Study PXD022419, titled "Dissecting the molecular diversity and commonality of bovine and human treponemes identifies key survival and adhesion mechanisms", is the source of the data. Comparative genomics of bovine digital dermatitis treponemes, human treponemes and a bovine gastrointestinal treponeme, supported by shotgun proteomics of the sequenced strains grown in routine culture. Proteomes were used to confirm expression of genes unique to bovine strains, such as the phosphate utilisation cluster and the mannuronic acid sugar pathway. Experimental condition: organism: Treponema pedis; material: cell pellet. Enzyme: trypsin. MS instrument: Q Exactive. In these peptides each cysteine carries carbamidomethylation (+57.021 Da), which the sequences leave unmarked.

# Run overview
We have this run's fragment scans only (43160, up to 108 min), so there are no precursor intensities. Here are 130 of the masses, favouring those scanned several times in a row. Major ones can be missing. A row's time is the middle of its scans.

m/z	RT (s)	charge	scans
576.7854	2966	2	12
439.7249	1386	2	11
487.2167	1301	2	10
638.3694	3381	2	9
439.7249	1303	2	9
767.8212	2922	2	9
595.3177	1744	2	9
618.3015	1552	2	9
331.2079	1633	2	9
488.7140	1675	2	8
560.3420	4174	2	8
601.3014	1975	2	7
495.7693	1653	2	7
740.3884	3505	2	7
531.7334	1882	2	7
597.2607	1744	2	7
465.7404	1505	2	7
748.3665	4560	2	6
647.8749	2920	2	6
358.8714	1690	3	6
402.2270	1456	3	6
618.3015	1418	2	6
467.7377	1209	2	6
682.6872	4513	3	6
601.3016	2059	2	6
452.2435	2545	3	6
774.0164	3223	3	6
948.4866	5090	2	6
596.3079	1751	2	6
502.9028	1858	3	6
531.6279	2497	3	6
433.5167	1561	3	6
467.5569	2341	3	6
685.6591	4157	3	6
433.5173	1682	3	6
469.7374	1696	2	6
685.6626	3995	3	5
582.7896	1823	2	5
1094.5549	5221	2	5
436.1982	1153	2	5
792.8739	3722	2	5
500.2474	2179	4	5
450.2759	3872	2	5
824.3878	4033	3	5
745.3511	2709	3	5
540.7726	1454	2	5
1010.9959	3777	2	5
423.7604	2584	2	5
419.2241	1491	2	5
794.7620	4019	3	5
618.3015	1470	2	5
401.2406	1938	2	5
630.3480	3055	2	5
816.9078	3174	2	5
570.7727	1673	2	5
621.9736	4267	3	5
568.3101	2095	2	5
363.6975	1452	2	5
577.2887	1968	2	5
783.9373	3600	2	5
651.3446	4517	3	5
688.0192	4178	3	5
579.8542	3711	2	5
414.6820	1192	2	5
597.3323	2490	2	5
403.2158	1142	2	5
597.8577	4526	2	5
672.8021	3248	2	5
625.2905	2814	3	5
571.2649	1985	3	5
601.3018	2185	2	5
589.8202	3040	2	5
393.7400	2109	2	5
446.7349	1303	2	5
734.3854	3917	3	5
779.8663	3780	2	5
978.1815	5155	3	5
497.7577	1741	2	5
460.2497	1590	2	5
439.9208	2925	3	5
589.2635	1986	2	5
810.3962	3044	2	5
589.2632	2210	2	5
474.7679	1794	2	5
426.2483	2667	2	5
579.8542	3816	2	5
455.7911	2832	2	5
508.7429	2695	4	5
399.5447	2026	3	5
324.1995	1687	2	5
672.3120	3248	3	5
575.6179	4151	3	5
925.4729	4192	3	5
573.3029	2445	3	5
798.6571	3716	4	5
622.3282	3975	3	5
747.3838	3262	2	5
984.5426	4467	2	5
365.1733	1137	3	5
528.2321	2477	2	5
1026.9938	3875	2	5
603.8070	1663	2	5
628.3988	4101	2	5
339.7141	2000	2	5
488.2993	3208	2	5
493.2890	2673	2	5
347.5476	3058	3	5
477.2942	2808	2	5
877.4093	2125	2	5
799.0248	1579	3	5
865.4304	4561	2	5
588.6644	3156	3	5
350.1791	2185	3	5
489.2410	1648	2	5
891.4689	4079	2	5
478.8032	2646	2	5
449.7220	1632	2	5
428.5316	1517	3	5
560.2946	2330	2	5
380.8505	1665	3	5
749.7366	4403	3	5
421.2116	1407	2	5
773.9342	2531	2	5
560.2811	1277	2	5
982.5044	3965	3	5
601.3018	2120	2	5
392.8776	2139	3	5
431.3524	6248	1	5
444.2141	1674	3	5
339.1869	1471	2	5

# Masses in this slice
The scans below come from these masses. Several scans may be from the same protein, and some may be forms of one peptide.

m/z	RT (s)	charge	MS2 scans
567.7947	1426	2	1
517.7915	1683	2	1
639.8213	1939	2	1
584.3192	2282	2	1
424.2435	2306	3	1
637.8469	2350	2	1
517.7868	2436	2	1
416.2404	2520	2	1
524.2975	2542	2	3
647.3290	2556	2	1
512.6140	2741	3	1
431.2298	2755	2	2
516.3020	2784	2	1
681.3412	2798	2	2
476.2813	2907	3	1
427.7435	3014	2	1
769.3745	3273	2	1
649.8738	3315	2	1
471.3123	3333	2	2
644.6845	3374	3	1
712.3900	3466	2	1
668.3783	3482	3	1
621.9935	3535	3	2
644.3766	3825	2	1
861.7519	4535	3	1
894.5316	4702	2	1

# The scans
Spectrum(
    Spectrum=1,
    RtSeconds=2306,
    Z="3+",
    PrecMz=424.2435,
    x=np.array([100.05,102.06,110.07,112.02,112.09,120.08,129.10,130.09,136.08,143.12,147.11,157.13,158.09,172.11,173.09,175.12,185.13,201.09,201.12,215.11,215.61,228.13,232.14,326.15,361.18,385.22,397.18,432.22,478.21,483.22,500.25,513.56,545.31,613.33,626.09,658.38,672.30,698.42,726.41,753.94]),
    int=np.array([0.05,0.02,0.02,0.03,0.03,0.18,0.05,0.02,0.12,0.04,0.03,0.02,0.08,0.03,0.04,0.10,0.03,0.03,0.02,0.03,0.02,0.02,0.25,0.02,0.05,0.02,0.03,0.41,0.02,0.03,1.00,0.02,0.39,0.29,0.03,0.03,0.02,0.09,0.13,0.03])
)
ID: RVEDIIIAEGR
Probability: 99%
Lower-ranked matches: none
Protein: TPR protein (TPE_2116, S5ZW78, Treponema pedis)
Explained peaks:
| m/z | ion |
|---|---|
| 175.12 | y1 |
| 232.14 | y2 |
| 361.18 | y3 |
| 432.22 | y4 |
| 545.31 | y5 |
| 658.38 | y6 |
| 385.22 | b3 |
| 500.25 | b4 |
| 613.33 | b5 |
| 726.41 | b6 |
| 158.09 | y1-NH3 |
| 215.11 | y2-NH3 |
| 483.22 | b4-NH3 |
| 698.42 | a6 |
| 157.13 | internal IA-CO |
| 173.09 | internal AE-CO |
| 185.13 | internal IA |
| 201.09 | internal AE |
| 102.06 | imm E |
| 112.09 | imm R-NH3 |

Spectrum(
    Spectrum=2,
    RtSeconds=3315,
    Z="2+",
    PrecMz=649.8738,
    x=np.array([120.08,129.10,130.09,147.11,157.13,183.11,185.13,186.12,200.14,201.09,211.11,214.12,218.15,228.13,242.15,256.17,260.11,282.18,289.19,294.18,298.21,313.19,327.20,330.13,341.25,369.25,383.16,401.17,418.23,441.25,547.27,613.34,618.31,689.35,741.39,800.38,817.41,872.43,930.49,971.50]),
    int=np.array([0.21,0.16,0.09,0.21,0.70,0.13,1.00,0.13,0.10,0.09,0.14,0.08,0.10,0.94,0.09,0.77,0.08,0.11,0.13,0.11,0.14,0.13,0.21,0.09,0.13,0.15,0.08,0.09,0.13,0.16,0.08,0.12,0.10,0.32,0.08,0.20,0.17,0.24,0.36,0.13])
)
ID: ALAILQAAEEAAK
Probability: 99%
Lower-ranked matches: none
Protein: Citrate lyase subunit beta (citE, S6A8Z0, Treponema pedis)
Explained peaks:
| m/z | ion |
|---|---|
| 147.11 | y1 |
| 218.15 | y2 |
| 289.19 | y3 |
| 418.23 | y4 |
| 547.27 | y5 |
| 618.31 | y6 |
| 689.35 | y7 |
| 817.41 | y8 |
| 930.49 | y9 |
| 185.13 | b2 |
| 256.17 | b3 |
| 369.25 | b4 |
| 129.10 | y1-H2O |
| 130.09 | y1-NH3 |
| 200.14 | y2-H2O |
| 800.38 | y8-NH3 |
| 157.13 | a2 |
| 341.25 | a4 |
| 201.09 | internal AE |
| 242.15 | internal LQ |
| 298.21 | internal LAI |
| 313.19 | internal LQA |
| 330.13 | internal AEE |
| 401.17 | internal AAEE |
Probably co-isolated: INVVMQTAFFK (2+, m/z 649.35): b2 228.13, y2 294.18, b3 327.20, y3 441.25, y5 613.34, y6 741.39, y7 872.43

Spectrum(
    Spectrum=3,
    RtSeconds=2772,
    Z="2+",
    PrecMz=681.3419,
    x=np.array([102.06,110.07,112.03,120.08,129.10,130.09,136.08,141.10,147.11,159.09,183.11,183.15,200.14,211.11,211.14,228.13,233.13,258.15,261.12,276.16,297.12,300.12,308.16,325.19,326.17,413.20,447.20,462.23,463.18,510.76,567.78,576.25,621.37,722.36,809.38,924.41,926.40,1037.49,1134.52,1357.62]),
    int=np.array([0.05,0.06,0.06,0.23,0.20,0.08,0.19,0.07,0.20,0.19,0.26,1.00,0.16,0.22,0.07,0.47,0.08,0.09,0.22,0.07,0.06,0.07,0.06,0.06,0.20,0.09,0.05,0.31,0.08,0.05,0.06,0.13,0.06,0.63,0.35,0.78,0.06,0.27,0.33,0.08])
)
ID: INPIDSPYWEK
Probability: 99%
Lower-ranked matches: none
Protein: Citrate lyase subunit beta (citE, S6A8Z0, Treponema pedis)
Explained peaks:
| m/z | ion |
|---|---|
| 147.11 | y1 |
| 276.16 | y2 |
| 462.23 | y3 |
| 722.36 | y5 |
| 809.38 | y6 |
| 924.41 | y7 |
| 1037.49 | y8 |
| 567.78 | y9++ |
| 228.13 | b2 |
| 325.19 | b3 |
| 129.10 | y1-H2O |
| 130.09 | y1-NH3 |
| 258.15 | y2-H2O |
| 211.11 | b2-NH3 |
| 308.16 | b3-NH3 |
| 200.14 | a2 |
| 183.15 | internal PI-CO |
| 211.14 | internal PI |
| 233.13 | internal PY-CO |
| 261.12 | internal PY |
| 300.12 | internal DSP |
| 326.17 | internal PID |
| 413.20 | internal PIDS |
| 447.20 | internal PYW |
| 463.18 | internal DSPY |
| 102.06 | imm E |
| 136.08 | imm Y |
| 159.09 | imm W |

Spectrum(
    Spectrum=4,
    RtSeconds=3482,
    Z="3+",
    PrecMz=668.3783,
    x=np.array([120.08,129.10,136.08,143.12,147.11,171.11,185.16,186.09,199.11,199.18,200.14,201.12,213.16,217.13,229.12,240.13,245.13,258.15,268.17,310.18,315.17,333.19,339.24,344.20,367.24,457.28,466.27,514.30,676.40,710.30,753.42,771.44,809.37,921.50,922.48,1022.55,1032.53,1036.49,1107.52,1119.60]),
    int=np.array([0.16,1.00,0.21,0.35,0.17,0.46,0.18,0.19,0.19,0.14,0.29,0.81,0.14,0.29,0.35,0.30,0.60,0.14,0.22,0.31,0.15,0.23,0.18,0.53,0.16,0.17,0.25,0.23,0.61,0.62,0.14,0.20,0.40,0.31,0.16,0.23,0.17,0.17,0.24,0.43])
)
ID: EKPFVLGLPTGSTPLGVYK
Probability: 99%
Lower-ranked matches: none
Protein: Glucosamine-6-phosphate deaminase (nagB, A0A0B7GPS1, Treponema phagedenis)
Explained peaks:
| m/z | ion |
|---|---|
| 147.11 | y1 |
| 310.18 | y2 |
| 466.27 | y4 |
| 676.40 | y6 |
| 921.50 | y9 |
| 1022.55 | y10 |
| 1119.60 | y11 |
| 258.15 | b2 |
| 771.44 | b7 |
| 129.10 | y1-H2O |
| 240.13 | b2-H2O |
| 753.42 | b7-H2O |
| 268.17 | internal GLP |
| 344.20 | internal PFV |
| 367.24 | internal PLGV |
| 457.28 | internal PFVL |
| 514.30 | internal PFVLG |
| 120.08 | imm F |
| 136.08 | imm Y |
Probably co-isolated: DIANLVMMDSAR (2+, m/z 668.33): b2 229.12, y3 333.19, y6 710.30, y7 809.37, y9 1036.49, y10 1107.52

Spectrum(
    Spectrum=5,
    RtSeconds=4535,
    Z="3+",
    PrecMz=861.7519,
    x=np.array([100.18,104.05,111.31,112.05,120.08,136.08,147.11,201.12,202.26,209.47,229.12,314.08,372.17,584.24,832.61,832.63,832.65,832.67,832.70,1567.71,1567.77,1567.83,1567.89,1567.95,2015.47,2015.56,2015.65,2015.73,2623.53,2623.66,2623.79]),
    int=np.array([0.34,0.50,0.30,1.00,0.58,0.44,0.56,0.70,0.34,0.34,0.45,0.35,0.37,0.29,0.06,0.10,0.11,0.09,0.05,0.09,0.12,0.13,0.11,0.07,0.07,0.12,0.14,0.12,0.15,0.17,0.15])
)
ID: none found

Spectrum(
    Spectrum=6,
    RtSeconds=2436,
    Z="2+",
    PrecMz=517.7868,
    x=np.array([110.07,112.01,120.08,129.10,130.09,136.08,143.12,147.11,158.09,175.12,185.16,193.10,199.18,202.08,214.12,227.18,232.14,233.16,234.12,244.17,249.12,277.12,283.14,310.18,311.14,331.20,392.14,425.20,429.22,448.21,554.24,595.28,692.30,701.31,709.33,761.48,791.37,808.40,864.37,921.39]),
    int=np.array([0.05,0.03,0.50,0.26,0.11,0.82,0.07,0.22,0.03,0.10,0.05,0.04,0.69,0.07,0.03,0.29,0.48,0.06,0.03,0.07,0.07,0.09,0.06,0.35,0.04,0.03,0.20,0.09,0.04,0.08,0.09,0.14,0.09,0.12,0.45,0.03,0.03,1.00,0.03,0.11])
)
ID: IIVNFTDGR
Probability: 99%
Lower-ranked matches: none
Protein: Uncharacterized protein (TPE_2477, S6A948, Treponema pedis)
Explained peaks:
| m/z | ion |
|---|---|
| 175.12 | y1 |
| 232.14 | y2 |
| 448.21 | y4 |
| 595.28 | y5 |
| 709.33 | y6 |
| 808.40 | y7 |
| 227.18 | b2 |
| 158.09 | y1-NH3 |
| 692.30 | y6-NH3 |
| 791.37 | y7-NH3 |
| 199.18 | a2 |
| 214.12 | internal VN |
| 249.12 | internal FT |
| 120.08 | imm F |

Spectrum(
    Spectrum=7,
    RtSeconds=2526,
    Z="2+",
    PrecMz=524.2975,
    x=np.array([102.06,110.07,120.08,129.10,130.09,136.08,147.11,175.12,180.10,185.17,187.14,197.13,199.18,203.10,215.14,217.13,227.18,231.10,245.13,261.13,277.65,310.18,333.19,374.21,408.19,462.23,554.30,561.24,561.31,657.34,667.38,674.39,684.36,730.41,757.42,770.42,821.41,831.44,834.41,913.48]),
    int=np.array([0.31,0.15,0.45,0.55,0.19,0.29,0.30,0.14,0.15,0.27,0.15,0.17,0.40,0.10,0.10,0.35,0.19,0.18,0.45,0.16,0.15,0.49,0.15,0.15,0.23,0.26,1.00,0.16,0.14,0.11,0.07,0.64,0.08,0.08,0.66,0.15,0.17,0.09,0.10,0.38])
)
ID: LLM[Oxidation]LVESAR
Probability: 99%
Lower-ranked matches: none
Protein: Citrate lyase subunit beta (citE, S6A8Z0, Treponema pedis)
Explained peaks:
| m/z | ion |
|---|---|
| 175.12 | y1 |
| 333.19 | y3 |
| 462.23 | y4 |
| 561.31 | y5 |
| 674.39 | y6 |
| 821.41 | y7 |
| 227.18 | b2 |
| 374.21 | b3 |
| 757.42 | y7-CH4SO |
| 199.18 | a2 |
| 102.06 | imm E |

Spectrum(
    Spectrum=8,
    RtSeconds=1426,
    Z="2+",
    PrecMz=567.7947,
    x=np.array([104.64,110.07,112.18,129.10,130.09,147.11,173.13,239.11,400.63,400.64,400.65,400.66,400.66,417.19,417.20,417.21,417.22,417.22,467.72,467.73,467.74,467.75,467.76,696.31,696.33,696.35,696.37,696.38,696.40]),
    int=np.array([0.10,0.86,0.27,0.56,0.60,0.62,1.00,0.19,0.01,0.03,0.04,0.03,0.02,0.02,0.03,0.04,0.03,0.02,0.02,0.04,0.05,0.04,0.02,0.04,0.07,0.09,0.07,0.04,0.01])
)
ID: unknown

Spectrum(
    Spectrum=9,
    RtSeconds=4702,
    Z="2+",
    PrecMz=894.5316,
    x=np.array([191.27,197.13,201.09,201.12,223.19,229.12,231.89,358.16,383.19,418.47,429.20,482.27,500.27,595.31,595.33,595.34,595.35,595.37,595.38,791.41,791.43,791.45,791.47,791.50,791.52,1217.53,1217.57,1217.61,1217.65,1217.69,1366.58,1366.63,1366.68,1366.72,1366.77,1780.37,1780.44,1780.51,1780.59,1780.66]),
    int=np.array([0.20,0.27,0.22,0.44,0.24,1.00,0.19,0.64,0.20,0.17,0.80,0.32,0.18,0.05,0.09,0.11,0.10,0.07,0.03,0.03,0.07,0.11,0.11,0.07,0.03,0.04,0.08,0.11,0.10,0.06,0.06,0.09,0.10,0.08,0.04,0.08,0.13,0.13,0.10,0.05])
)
ID: not identified

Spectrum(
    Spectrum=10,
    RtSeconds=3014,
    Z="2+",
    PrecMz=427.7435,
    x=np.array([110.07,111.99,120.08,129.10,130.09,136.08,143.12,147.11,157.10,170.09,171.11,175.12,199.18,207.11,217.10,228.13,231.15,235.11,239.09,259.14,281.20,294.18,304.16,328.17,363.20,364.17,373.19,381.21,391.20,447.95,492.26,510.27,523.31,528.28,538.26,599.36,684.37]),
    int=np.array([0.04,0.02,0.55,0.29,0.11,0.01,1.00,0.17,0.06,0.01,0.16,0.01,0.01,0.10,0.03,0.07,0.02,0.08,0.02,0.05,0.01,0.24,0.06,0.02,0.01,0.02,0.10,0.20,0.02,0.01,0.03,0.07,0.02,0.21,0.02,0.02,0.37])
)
ID: GLGVFSFK
Probability: 99%
Lower-ranked matches: none
Protein: Citrate lyase subunit beta (citE, S6A8Z0, Treponema pedis)
Explained peaks:
| m/z | ion |
|---|---|
| 147.11 | y1 |
| 294.18 | y2 |
| 381.21 | y3 |
| 528.28 | y4 |
| 684.37 | y6 |
| 171.11 | b2 |
| 228.13 | b3 |
| 129.10 | y1-H2O |
| 130.09 | y1-NH3 |
| 363.20 | y3-H2O |
| 510.27 | y4-H2O |
| 143.12 | a2 |
| 157.10 | internal GV |
| 207.11 | internal FS-CO |
| 217.10 | internal FS-H2O |
| 235.11 | internal FS |
| 304.16 | internal GVF |
| 391.20 | internal GVFS |
| 120.08 | imm F |

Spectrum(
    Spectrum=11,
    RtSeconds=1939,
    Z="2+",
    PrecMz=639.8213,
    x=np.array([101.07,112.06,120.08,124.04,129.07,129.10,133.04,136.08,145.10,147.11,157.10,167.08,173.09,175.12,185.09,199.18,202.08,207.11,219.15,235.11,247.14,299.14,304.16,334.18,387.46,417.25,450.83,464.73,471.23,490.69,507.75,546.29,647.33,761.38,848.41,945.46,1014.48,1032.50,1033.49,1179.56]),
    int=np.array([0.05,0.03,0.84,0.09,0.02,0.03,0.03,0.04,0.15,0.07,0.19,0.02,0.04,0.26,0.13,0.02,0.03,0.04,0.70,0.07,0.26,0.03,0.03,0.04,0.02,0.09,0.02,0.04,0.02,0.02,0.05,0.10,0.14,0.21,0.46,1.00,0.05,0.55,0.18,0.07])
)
ID: VFSPSNTEIER
Probability: 99%
Lower-ranked matches: none
Protein: Citrate lyase subunit beta (citE, S6A8Z0, Treponema pedis)
Explained peaks:
| m/z | ion |
|---|---|
| 175.12 | y1 |
| 304.16 | y2 |
| 417.25 | y3 |
| 546.29 | y4 |
| 647.33 | y5 |
| 761.38 | y6 |
| 848.41 | y7 |
| 945.46 | y8 |
| 1032.50 | y9 |
| 1179.56 | y10 |
| 247.14 | b2 |
| 334.18 | b3 |
| 464.73 | y8-NH3++ |
| 1014.48 | y9-H2O |
| 507.75 | y9-H2O++ |
| 219.15 | a2 |
| 157.10 | internal SP-CO |
| 167.08 | internal SP-H2O |
| 185.09 | internal SP |
| 202.08 | internal SN |
| 207.11 | internal FS-CO |
| 235.11 | internal FS |
| 299.14 | internal PSN |
| 120.08 | imm F |

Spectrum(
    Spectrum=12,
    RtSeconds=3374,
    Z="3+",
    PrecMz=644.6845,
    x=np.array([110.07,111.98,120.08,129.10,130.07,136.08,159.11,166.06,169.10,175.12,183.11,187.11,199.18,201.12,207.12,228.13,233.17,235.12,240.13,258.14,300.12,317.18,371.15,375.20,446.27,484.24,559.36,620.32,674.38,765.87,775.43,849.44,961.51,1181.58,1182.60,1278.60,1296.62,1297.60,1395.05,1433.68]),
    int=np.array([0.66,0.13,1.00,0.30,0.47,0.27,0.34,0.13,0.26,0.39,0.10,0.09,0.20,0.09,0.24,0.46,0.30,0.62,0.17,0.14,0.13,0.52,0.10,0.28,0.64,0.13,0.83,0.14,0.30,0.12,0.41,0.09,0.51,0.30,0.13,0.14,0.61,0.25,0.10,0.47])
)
ID: INFLPDSAILLDSEKEK
Probability: 80%
Lower-ranked matches: none
Protein: OmpA protein (TPE_0033, S6A2C4, Treponema pedis), if the peptide is right
Explained peaks:
| m/z | ion |
|---|---|
| 620.32 | y5 |
| 961.51 | y8 |
| 228.13 | b2 |
| 375.20 | b3 |
| 129.10 | y1-H2O |
| 258.14 | y2-H2O |
| 130.07 | y2-NH3++ |
| 300.12 | internal PDS |
| 371.15 | internal PDSA |
| 484.24 | internal PDSAI |
| 120.08 | imm F |

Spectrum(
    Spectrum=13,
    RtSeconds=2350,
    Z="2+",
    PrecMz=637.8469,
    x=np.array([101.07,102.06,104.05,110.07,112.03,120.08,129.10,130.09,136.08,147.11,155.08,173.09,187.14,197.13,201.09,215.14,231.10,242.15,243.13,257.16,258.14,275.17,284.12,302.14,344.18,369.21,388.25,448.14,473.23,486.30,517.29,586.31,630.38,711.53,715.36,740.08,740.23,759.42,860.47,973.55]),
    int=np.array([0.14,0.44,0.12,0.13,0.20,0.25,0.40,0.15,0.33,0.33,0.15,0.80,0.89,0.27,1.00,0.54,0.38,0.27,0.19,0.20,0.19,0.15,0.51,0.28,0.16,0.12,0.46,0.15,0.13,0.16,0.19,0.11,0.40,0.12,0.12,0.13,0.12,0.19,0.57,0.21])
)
ID: AETITEIELQK
Probability: 99%
Lower-ranked matches: none
Protein: Uncharacterized protein (TPE_2761, S6A2B4, Treponema pedis)
Explained peaks:
| m/z | ion |
|---|---|
| 147.11 | y1 |
| 275.17 | y2 |
| 388.25 | y3 |
| 517.29 | y4 |
| 630.38 | y5 |
| 759.42 | y6 |
| 860.47 | y7 |
| 973.55 | y8 |
| 201.09 | b2 |
| 302.14 | b3 |
| 129.10 | y1-H2O |
| 130.09 | y1-NH3 |
| 258.14 | y2-NH3 |
| 284.12 | b3-H2O |
| 173.09 | a2 |
| 187.14 | internal TI-CO |
| 197.13 | internal TI-H2O |
| 215.14 | internal TI |
| 231.10 | internal ET |
| 242.15 | internal LQ |
| 243.13 | internal EI |
| 344.18 | internal ETI |
| 101.07 | imm Q |
| 102.06 | imm E |

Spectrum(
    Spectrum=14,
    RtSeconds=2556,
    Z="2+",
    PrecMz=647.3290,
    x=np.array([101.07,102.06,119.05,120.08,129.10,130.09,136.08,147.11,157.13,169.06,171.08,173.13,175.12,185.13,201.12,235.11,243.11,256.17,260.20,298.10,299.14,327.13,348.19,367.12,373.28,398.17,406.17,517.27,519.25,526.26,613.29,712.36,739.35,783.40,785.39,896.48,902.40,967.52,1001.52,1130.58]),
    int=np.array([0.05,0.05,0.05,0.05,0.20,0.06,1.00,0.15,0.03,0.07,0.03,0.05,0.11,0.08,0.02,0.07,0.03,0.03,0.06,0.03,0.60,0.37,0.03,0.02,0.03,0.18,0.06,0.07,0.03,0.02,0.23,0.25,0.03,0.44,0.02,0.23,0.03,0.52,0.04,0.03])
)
ID: YYALAVSSYTR
Probability: 99%
Lower-ranked matches: none
Protein: TPR protein (TPE_2116, S5ZW78, Treponema pedis)
Explained peaks:
| m/z | ion |
|---|---|
| 175.12 | y1 |
| 526.26 | y4 |
| 613.29 | y5 |
| 712.36 | y6 |
| 783.40 | y7 |
| 896.48 | y8 |
| 967.52 | y9 |
| 1130.58 | y10 |
| 327.13 | b2 |
| 398.17 | b3 |
| 299.14 | a2 |
| 157.13 | internal AL-CO |
| 185.13 | internal AL |
| 235.11 | internal YA |
| 256.17 | internal ALA |
| 348.19 | internal YAL |
| 136.08 | imm Y |

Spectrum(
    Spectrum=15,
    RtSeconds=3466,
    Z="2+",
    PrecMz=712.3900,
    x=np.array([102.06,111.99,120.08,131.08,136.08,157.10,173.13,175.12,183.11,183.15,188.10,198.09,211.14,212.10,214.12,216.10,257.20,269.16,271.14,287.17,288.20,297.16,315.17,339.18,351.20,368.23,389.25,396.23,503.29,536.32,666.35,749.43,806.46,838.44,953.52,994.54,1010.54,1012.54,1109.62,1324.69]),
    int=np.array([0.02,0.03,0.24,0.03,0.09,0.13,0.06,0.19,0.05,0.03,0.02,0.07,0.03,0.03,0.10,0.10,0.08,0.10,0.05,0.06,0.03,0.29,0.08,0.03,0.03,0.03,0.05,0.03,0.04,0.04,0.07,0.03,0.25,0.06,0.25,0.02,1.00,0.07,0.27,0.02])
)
ID: VGGTVGFGNVFTLR
Probability: 99%
Lower-ranked matches: none
Protein: DUF3575 domain-containing protein (TPE_0693, S6A845, Treponema pedis)
Explained peaks:
| m/z | ion |
|---|---|
| 175.12 | y1 |
| 288.20 | y2 |
| 389.25 | y3 |
| 536.32 | y4 |
| 749.43 | y6 |
| 806.46 | y7 |
| 953.52 | y8 |
| 1010.54 | y9 |
| 1109.62 | y10 |
| 1324.69 | y13 |
| 157.10 | b2 |
| 214.12 | b3 |
| 315.17 | b4 |
| 297.16 | b4-H2O |
| 396.23 | b5-H2O |
| 287.17 | a4 |
| 198.09 | internal GGT-H2O |
| 216.10 | internal GGT |
| 271.14 | internal GNV |
| 120.08 | imm F |

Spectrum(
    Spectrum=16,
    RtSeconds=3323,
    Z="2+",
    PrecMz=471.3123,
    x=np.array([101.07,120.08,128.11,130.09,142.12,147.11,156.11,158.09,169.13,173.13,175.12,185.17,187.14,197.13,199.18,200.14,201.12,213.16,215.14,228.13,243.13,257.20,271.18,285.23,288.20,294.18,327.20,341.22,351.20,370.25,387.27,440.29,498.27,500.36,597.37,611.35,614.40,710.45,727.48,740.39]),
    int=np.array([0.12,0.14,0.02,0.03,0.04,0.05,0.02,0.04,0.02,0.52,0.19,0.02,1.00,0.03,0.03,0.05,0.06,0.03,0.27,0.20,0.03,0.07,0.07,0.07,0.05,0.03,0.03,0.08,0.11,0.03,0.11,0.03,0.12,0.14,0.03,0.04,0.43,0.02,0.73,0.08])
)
ID: TLLNIVLR
Probability: 99%
Lower-ranked matches: none
Protein: Uncharacterized protein (TPE_2761, S6A2B4, Treponema pedis)
Explained peaks:
| m/z | ion |
|---|---|
| 175.12 | y1 |
| 288.20 | y2 |
| 387.27 | y3 |
| 500.36 | y4 |
| 614.40 | y5 |
| 727.48 | y6 |
| 215.14 | b2 |
| 158.09 | y1-NH3 |
| 271.18 | y2-NH3 |
| 370.25 | y3-NH3 |
| 597.37 | y5-NH3 |
| 710.45 | y6-NH3 |
| 197.13 | b2-H2O |
| 187.14 | a2 |
| 185.17 | internal IV-CO |
| 200.14 | internal LN-CO |
| 213.16 | internal IV |
| 228.13 | internal LN |
| 327.20 | internal NIV |
| 341.22 | internal LLN |
| 440.29 | internal LNIV |

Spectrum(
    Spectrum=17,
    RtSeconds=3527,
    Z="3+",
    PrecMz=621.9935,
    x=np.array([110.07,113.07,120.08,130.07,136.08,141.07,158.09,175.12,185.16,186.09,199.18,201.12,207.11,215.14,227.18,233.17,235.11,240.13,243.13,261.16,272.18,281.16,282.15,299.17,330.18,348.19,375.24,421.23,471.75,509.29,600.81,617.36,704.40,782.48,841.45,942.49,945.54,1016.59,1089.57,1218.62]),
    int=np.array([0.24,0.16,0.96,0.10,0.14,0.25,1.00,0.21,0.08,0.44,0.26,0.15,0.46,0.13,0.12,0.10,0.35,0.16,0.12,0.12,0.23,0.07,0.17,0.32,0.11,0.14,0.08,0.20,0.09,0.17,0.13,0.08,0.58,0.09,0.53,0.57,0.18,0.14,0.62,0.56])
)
ID: NALSFLEFTHSEITVR
Probability: 99%
Lower-ranked matches: none
Protein: Citrate lyase subunit beta (citE, S6A8Z0, Treponema pedis)
Explained peaks:
| m/z | ion |
|---|---|
| 175.12 | y1 |
| 375.24 | y3 |
| 617.36 | y5 |
| 704.40 | y6 |
| 841.45 | y7 |
| 421.23 | y7++ |
| 942.49 | y8 |
| 471.75 | y8++ |
| 1089.57 | y9 |
| 1218.62 | y10 |
| 186.09 | b2 |
| 299.17 | b3 |
| 600.81 | y10-H2O++ |
| 281.16 | b3-H2O |
| 282.15 | b3-NH3 |
| 158.09 | a2 |
| 201.12 | internal LS |
| 207.11 | internal SF-CO |
| 215.14 | internal IT |
| 233.17 | internal FL-CO |
| 235.11 | internal SF |
| 243.13 | internal LE |
| 261.16 | internal FL |
| 330.18 | internal LSF-H2O |
| 348.19 | internal LSF |
| 110.07 | imm H |
| 120.08 | imm F |

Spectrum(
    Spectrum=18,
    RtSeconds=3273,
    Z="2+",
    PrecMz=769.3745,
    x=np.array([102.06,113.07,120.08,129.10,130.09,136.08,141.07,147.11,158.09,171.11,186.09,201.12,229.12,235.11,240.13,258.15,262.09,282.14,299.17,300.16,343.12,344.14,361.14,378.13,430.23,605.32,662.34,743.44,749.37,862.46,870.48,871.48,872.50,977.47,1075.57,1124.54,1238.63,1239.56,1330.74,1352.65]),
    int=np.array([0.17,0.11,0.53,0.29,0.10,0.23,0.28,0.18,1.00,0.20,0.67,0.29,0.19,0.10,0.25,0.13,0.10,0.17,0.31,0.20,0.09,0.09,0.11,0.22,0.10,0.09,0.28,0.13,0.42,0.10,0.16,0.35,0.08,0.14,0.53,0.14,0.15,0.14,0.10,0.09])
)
ID: NALDFDLSGTDIEK
Probability: 99%
Lower-ranked matches: none
Protein: TPR protein (TPE_2116, S5ZW78, Treponema pedis)
Explained peaks:
| m/z | ion |
|---|---|
| 147.11 | y1 |
| 605.32 | y5 |
| 662.34 | y6 |
| 749.37 | y7 |
| 862.46 | y8 |
| 977.47 | y9 |
| 1124.54 | y10 |
| 1239.56 | y11 |
| 1352.65 | y12 |
| 186.09 | b2 |
| 299.17 | b3 |
| 129.10 | y1-H2O |
| 130.09 | y1-NH3 |
| 258.15 | y2-H2O |
| 282.14 | b3-NH3 |
| 158.09 | a2 |
| 201.12 | internal LS |
| 229.12 | internal LD |
| 300.16 | internal ALD |
| 361.14 | internal SGTD |
| 378.13 | internal DFD |
| 102.06 | imm E |
| 120.08 | imm F |

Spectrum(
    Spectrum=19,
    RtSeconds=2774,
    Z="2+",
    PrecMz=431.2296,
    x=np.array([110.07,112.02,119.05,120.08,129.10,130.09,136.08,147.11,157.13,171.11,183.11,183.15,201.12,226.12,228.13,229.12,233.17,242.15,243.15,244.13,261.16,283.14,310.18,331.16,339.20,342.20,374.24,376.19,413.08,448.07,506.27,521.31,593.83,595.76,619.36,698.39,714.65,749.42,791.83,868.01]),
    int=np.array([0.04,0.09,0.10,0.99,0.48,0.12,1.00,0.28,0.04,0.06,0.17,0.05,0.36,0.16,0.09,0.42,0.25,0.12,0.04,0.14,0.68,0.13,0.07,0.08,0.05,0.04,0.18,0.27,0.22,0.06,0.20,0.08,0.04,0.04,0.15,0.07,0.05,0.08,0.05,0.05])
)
ID: none found

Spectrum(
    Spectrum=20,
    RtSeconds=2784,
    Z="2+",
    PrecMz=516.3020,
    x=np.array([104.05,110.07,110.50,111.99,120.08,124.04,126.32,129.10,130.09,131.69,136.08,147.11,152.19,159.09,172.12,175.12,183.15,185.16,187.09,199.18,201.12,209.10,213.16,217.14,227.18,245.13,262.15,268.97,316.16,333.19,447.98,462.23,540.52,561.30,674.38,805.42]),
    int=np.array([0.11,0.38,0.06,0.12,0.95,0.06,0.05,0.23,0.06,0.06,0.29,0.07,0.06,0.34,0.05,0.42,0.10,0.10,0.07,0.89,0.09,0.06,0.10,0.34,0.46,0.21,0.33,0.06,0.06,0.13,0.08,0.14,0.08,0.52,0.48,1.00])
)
Relative to scan 7, the neutral mass is about 15.99 Da lighter. The peaks in common include scan 7's b2, y1, y3, y4, y5 and y6. Shifted by that mass: that scan's y7 to 805.42.
ID: LLMLVESAR
Probability: 99%
Lower-ranked matches: none
Protein: Citrate lyase subunit beta (citE, S6A8Z0, Treponema pedis)
Explained peaks:
| m/z | ion |
|---|---|
| 175.12 | y1 |
| 333.19 | y3 |
| 462.23 | y4 |
| 561.30 | y5 |
| 674.38 | y6 |
| 805.42 | y7 |
| 227.18 | b2 |
| 316.16 | y3-NH3 |
| 199.18 | a2 |
| 185.16 | internal LV-CO |
| 213.16 | internal LV |
| 217.14 | internal LM-CO |
| 245.13 | internal LM |
| 104.05 | imm M |

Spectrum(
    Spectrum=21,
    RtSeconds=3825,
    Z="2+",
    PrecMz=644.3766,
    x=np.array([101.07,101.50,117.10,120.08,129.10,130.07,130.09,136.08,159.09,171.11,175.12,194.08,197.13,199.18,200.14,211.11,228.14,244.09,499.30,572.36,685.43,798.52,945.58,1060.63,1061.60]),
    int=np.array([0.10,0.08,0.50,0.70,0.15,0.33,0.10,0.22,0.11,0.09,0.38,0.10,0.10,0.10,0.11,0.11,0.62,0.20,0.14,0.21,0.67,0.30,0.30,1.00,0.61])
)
ID: VQDFLLNVLAR
Probability: 99%
Lower-ranked matches: none
Protein: Uncharacterized protein (TPE_0361, S5ZJX1, Treponema pedis)
Explained peaks:
| m/z | ion |
|---|---|
| 175.12 | y1 |
| 572.36 | y5 |
| 685.43 | y6 |
| 798.52 | y7 |
| 945.58 | y8 |
| 1060.63 | y9 |
| 228.14 | b2 |
| 211.11 | b2-NH3 |
| 200.14 | a2 |
| 244.09 | internal QD |
| 101.07 | imm Q |
| 120.08 | imm F |

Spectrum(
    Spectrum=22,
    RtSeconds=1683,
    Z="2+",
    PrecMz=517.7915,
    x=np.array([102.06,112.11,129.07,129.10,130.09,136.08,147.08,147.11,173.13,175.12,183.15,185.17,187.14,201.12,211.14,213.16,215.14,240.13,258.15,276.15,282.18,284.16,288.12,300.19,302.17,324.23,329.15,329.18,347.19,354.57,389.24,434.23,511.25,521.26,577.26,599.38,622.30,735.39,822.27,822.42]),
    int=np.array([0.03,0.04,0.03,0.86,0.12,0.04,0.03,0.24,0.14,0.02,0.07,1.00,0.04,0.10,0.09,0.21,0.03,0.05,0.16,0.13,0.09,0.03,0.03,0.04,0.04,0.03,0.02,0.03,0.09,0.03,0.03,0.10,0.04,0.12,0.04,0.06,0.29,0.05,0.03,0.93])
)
ID: VISLTSSAEK
Probability: 99%
Lower-ranked matches: none
Protein: TPR protein (TPE_2116, S5ZW78, Treponema pedis)
Explained peaks:
| m/z | ion |
|---|---|
| 147.11 | y1 |
| 276.15 | y2 |
| 347.19 | y3 |
| 434.23 | y4 |
| 521.26 | y5 |
| 622.30 | y6 |
| 735.39 | y7 |
| 822.42 | y8 |
| 213.16 | b2 |
| 300.19 | b3 |
| 129.10 | y1-H2O |
| 130.09 | y1-NH3 |
| 258.15 | y2-H2O |
| 329.18 | y3-H2O |
| 282.18 | b3-H2O |
| 185.17 | a2 |
| 173.13 | internal IS-CO |
| 187.14 | internal LT-CO |
| 201.12 | internal IS |
| 215.14 | internal LT |
| 284.16 | internal SLT-H2O |
| 288.12 | internal SAE |
| 302.17 | internal SLT |
| 102.06 | imm E |

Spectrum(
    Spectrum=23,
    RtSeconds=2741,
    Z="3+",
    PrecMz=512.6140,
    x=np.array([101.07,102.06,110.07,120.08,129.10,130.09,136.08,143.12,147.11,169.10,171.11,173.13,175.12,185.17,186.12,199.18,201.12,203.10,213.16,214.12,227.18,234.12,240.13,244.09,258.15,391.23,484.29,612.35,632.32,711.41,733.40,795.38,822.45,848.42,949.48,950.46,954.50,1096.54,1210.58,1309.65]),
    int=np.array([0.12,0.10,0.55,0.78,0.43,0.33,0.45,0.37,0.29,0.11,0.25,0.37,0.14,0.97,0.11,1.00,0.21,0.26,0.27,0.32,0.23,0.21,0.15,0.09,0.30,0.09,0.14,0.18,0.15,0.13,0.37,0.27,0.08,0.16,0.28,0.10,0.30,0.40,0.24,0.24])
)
Compared with scan 6, this peptide measures about 501.26 Da heavier. Recurring here: scan 6's b2. Shifted by that mass: that scan's y2 to 733.40 (y6 here), y4 to 949.48 (y8 here), y5 to 1096.54 (y9 here), y6 to 1210.58 (y10 here), y7 to 1309.65 (y11 here).
ID: IIVNFTDGREPFK
Probability: 99%
Lower-ranked matches: none
Protein: Uncharacterized protein (TPE_2477, S6A948, Treponema pedis)
Explained peaks:
| m/z | ion |
|---|---|
| 147.11 | y1 |
| 391.23 | y3 |
| 733.40 | y6 |
| 848.42 | y7 |
| 949.48 | y8 |
| 1096.54 | y9 |
| 1210.58 | y10 |
| 1309.65 | y11 |
| 227.18 | b2 |
| 129.10 | y1-H2O |
| 130.09 | y1-NH3 |
| 199.18 | a2 |
| 102.06 | imm E |
| 120.08 | imm F |
Probably co-isolated: LVGLSIDQVQSHLK (3+, m/z 512.96): b2 213.16, y4 484.29, y5 612.35, y6 711.41, y8 954.50

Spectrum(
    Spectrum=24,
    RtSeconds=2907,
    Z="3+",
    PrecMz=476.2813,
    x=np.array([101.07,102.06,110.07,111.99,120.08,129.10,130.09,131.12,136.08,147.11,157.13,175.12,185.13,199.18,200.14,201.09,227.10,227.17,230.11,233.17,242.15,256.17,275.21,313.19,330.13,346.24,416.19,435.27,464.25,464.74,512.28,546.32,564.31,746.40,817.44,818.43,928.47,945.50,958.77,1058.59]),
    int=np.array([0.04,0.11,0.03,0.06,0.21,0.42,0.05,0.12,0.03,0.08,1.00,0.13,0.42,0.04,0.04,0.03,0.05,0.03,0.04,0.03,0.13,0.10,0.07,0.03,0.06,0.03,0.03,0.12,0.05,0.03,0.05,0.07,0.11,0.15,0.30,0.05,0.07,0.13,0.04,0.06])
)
Against scan 2, this peptide measures about 128.09 Da heavier. Shared peaks include that scan's b2, b3 and y1. Moved by the same mass: that scan's y2 to 346.24 (y3 here), y4 to 546.32 (y5 here), y6 to 746.40 (y7 here), y7 to 817.44 (y8 here), y8 to 945.50 (y9 here).
ID: ALAILQAAEEAAKK
Probability: 99%
Lower-ranked matches: none
Protein: Citrate lyase subunit beta (citE, S6A8Z0, Treponema pedis)
Explained peaks:
| m/z | ion |
|---|---|
| 147.11 | y1 |
| 275.21 | y2 |
| 346.24 | y3 |
| 546.32 | y5 |
| 746.40 | y7 |
| 817.44 | y8 |
| 945.50 | y9 |
| 1058.59 | y10 |
| 185.13 | b2 |
| 256.17 | b3 |
| 129.10 | y1-H2O |
| 130.09 | y1-NH3 |
| 928.47 | y9-NH3 |
| 464.25 | y9-H2O++ |
| 464.74 | y9-NH3++ |
| 157.13 | a2 |
| 199.18 | internal IL-CO |
| 200.14 | internal AK |
| 201.09 | internal AE |
| 227.17 | internal IL |
| 242.15 | internal LQ |
| 313.19 | internal LQA |
| 330.13 | internal AEE |
| 101.07 | imm Q |
| 102.06 | imm E |

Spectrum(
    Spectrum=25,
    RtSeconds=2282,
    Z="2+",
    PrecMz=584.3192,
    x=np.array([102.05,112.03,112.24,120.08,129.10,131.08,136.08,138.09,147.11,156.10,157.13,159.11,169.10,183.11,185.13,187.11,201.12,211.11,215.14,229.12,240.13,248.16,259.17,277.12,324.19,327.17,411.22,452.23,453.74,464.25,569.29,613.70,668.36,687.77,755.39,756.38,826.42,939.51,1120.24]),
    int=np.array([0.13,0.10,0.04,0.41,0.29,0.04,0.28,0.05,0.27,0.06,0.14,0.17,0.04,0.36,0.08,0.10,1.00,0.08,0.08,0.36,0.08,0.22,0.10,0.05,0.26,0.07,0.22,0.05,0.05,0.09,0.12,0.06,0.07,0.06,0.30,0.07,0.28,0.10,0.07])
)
ID: EVLASVSAYTK
Probability: 99%
Lower-ranked matches: none
Protein: a variant or close relative of Hemerythrin-like metal-binding domain-containing protein (HMPREF9195_00392, A0AA87NUE1, Treponema medium)
Explained peaks:
| m/z | ion |
|---|---|
| 147.11 | y1 |
| 248.16 | y2 |
| 411.22 | y3 |
| 569.29 | y5 |
| 668.36 | y6 |
| 755.39 | y7 |
| 826.42 | y8 |
| 939.51 | y9 |
| 229.12 | b2 |
| 129.10 | y1-H2O |
| 464.25 | y4-H2O |
| 211.11 | b2-H2O |
| 324.19 | b3-H2O |
| 102.05 | a1 |
| 201.12 | a2 |
| 157.13 | internal LA-CO |
| 159.11 | internal SV-CO |
| 169.10 | internal SV-H2O |
| 185.13 | internal LA |
| 187.11 | internal SV |
| 136.08 | imm Y |

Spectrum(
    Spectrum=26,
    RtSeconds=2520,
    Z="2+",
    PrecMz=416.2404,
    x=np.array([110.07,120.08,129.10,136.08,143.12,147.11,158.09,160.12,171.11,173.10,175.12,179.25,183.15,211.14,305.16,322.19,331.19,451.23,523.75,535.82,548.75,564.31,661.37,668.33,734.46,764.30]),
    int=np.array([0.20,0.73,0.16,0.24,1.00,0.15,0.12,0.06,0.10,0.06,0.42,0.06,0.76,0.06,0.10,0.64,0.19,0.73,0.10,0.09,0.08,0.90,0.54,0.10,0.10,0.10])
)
ID: GIPIEFR
Probability: 99%
Lower-ranked matches: none
Protein: PD-(D/E)XK endonuclease-like domain-containing protein (TPE_0620, S6A306, Treponema pedis)
Explained peaks:
| m/z | ion |
|---|---|
| 175.12 | y1 |
| 322.19 | y2 |
| 451.23 | y3 |
| 564.31 | y4 |
| 661.37 | y5 |
| 331.19 | y5++ |
| 171.11 | b2 |
| 158.09 | y1-NH3 |
| 305.16 | y2-NH3 |
| 143.12 | a2 |
| 183.15 | internal IP-CO |
| 211.14 | internal IP |
| 120.08 | imm F |

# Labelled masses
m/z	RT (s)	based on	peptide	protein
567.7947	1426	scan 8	unassigned	-
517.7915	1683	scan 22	VISLTSSAEK	TPR protein (S5ZW78)
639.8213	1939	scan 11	VFSPSNTEIER	citE
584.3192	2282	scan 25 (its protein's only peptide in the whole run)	EVLASVSAYTK	a variant or close relative of Hemerythrin-like metal-binding domain-containing protein (A0AA87NUE1) (rests on one peptide)
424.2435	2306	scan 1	RVEDIIIAEGR	TPR protein (S5ZW78)
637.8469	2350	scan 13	AETITEIELQK	Uncharacterized protein (S6A2B4)
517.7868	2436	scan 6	IIVNFTDGR	Uncharacterized protein (S6A948)
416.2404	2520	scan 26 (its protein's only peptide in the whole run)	GIPIEFR	PD-(D/E)XK endonuclease-like domain-containing protein (S6A306) (rests on one peptide)
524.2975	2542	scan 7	LLM[Oxidation]LVESAR	citE
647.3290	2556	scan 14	YYALAVSSYTR	TPR protein (S5ZW78)
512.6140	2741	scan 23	IIVNFTDGREPFK	Uncharacterized protein (S6A948)
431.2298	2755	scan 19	unassigned	-
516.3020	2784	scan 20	LLMLVESAR	citE
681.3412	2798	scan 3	INPIDSPYWEK	citE
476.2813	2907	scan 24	ALAILQAAEEAAKK	citE
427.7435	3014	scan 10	GLGVFSFK	citE
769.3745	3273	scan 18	NALDFDLSGTDIEK	TPR protein (S5ZW78)
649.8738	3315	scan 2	ALAILQAAEEAAK	citE
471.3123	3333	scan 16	TLLNIVLR	Uncharacterized protein (S6A2B4)
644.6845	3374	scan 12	INFLPDSAILLDSEKEK (uncertain)	OmpA protein (S6A2C4), if the peptide is right
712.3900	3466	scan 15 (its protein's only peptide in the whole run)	VGGTVGFGNVFTLR	DUF3575 domain-containing protein (S6A845) (rests on one peptide)
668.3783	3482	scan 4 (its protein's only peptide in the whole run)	EKPFVLGLPTGSTPLGVYK	nagB (rests on one peptide)
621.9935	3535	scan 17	NALSFLEFTHSEITVR	citE
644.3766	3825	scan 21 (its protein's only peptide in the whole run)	VQDFLLNVLAR	Uncharacterized protein (S5ZJX1) (rests on one peptide)
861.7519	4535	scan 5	unassigned	-
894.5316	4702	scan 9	unassigned	-

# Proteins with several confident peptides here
- Scans 1, 14, 18 and 22: 4 peptides of TPR protein (TPE_2116, S5ZW78, Treponema pedis). These scans cover residues 56-66, 118-131, 134-144 and 214-223 of its 242 residues.
- Scans 2, 3, 7, 10, 11, 17, 20 and 24: 7 peptides of Citrate lyase subunit beta (citE, S6A8Z0, Treponema pedis). These scans cover residues 45-71, 116-124 and 225-257 of its 283 residues.
- Scans 6 and 23: 2 peptides of Uncharacterized protein (TPE_2477, S6A948, Treponema pedis). These scans cover residues 84-96 of its 136 residues.
- Scans 13 and 16: 2 peptides of Uncharacterized protein (TPE_2761, S6A2B4, Treponema pedis). These scans cover residues 9-16 and 19-29 of its 44 residues.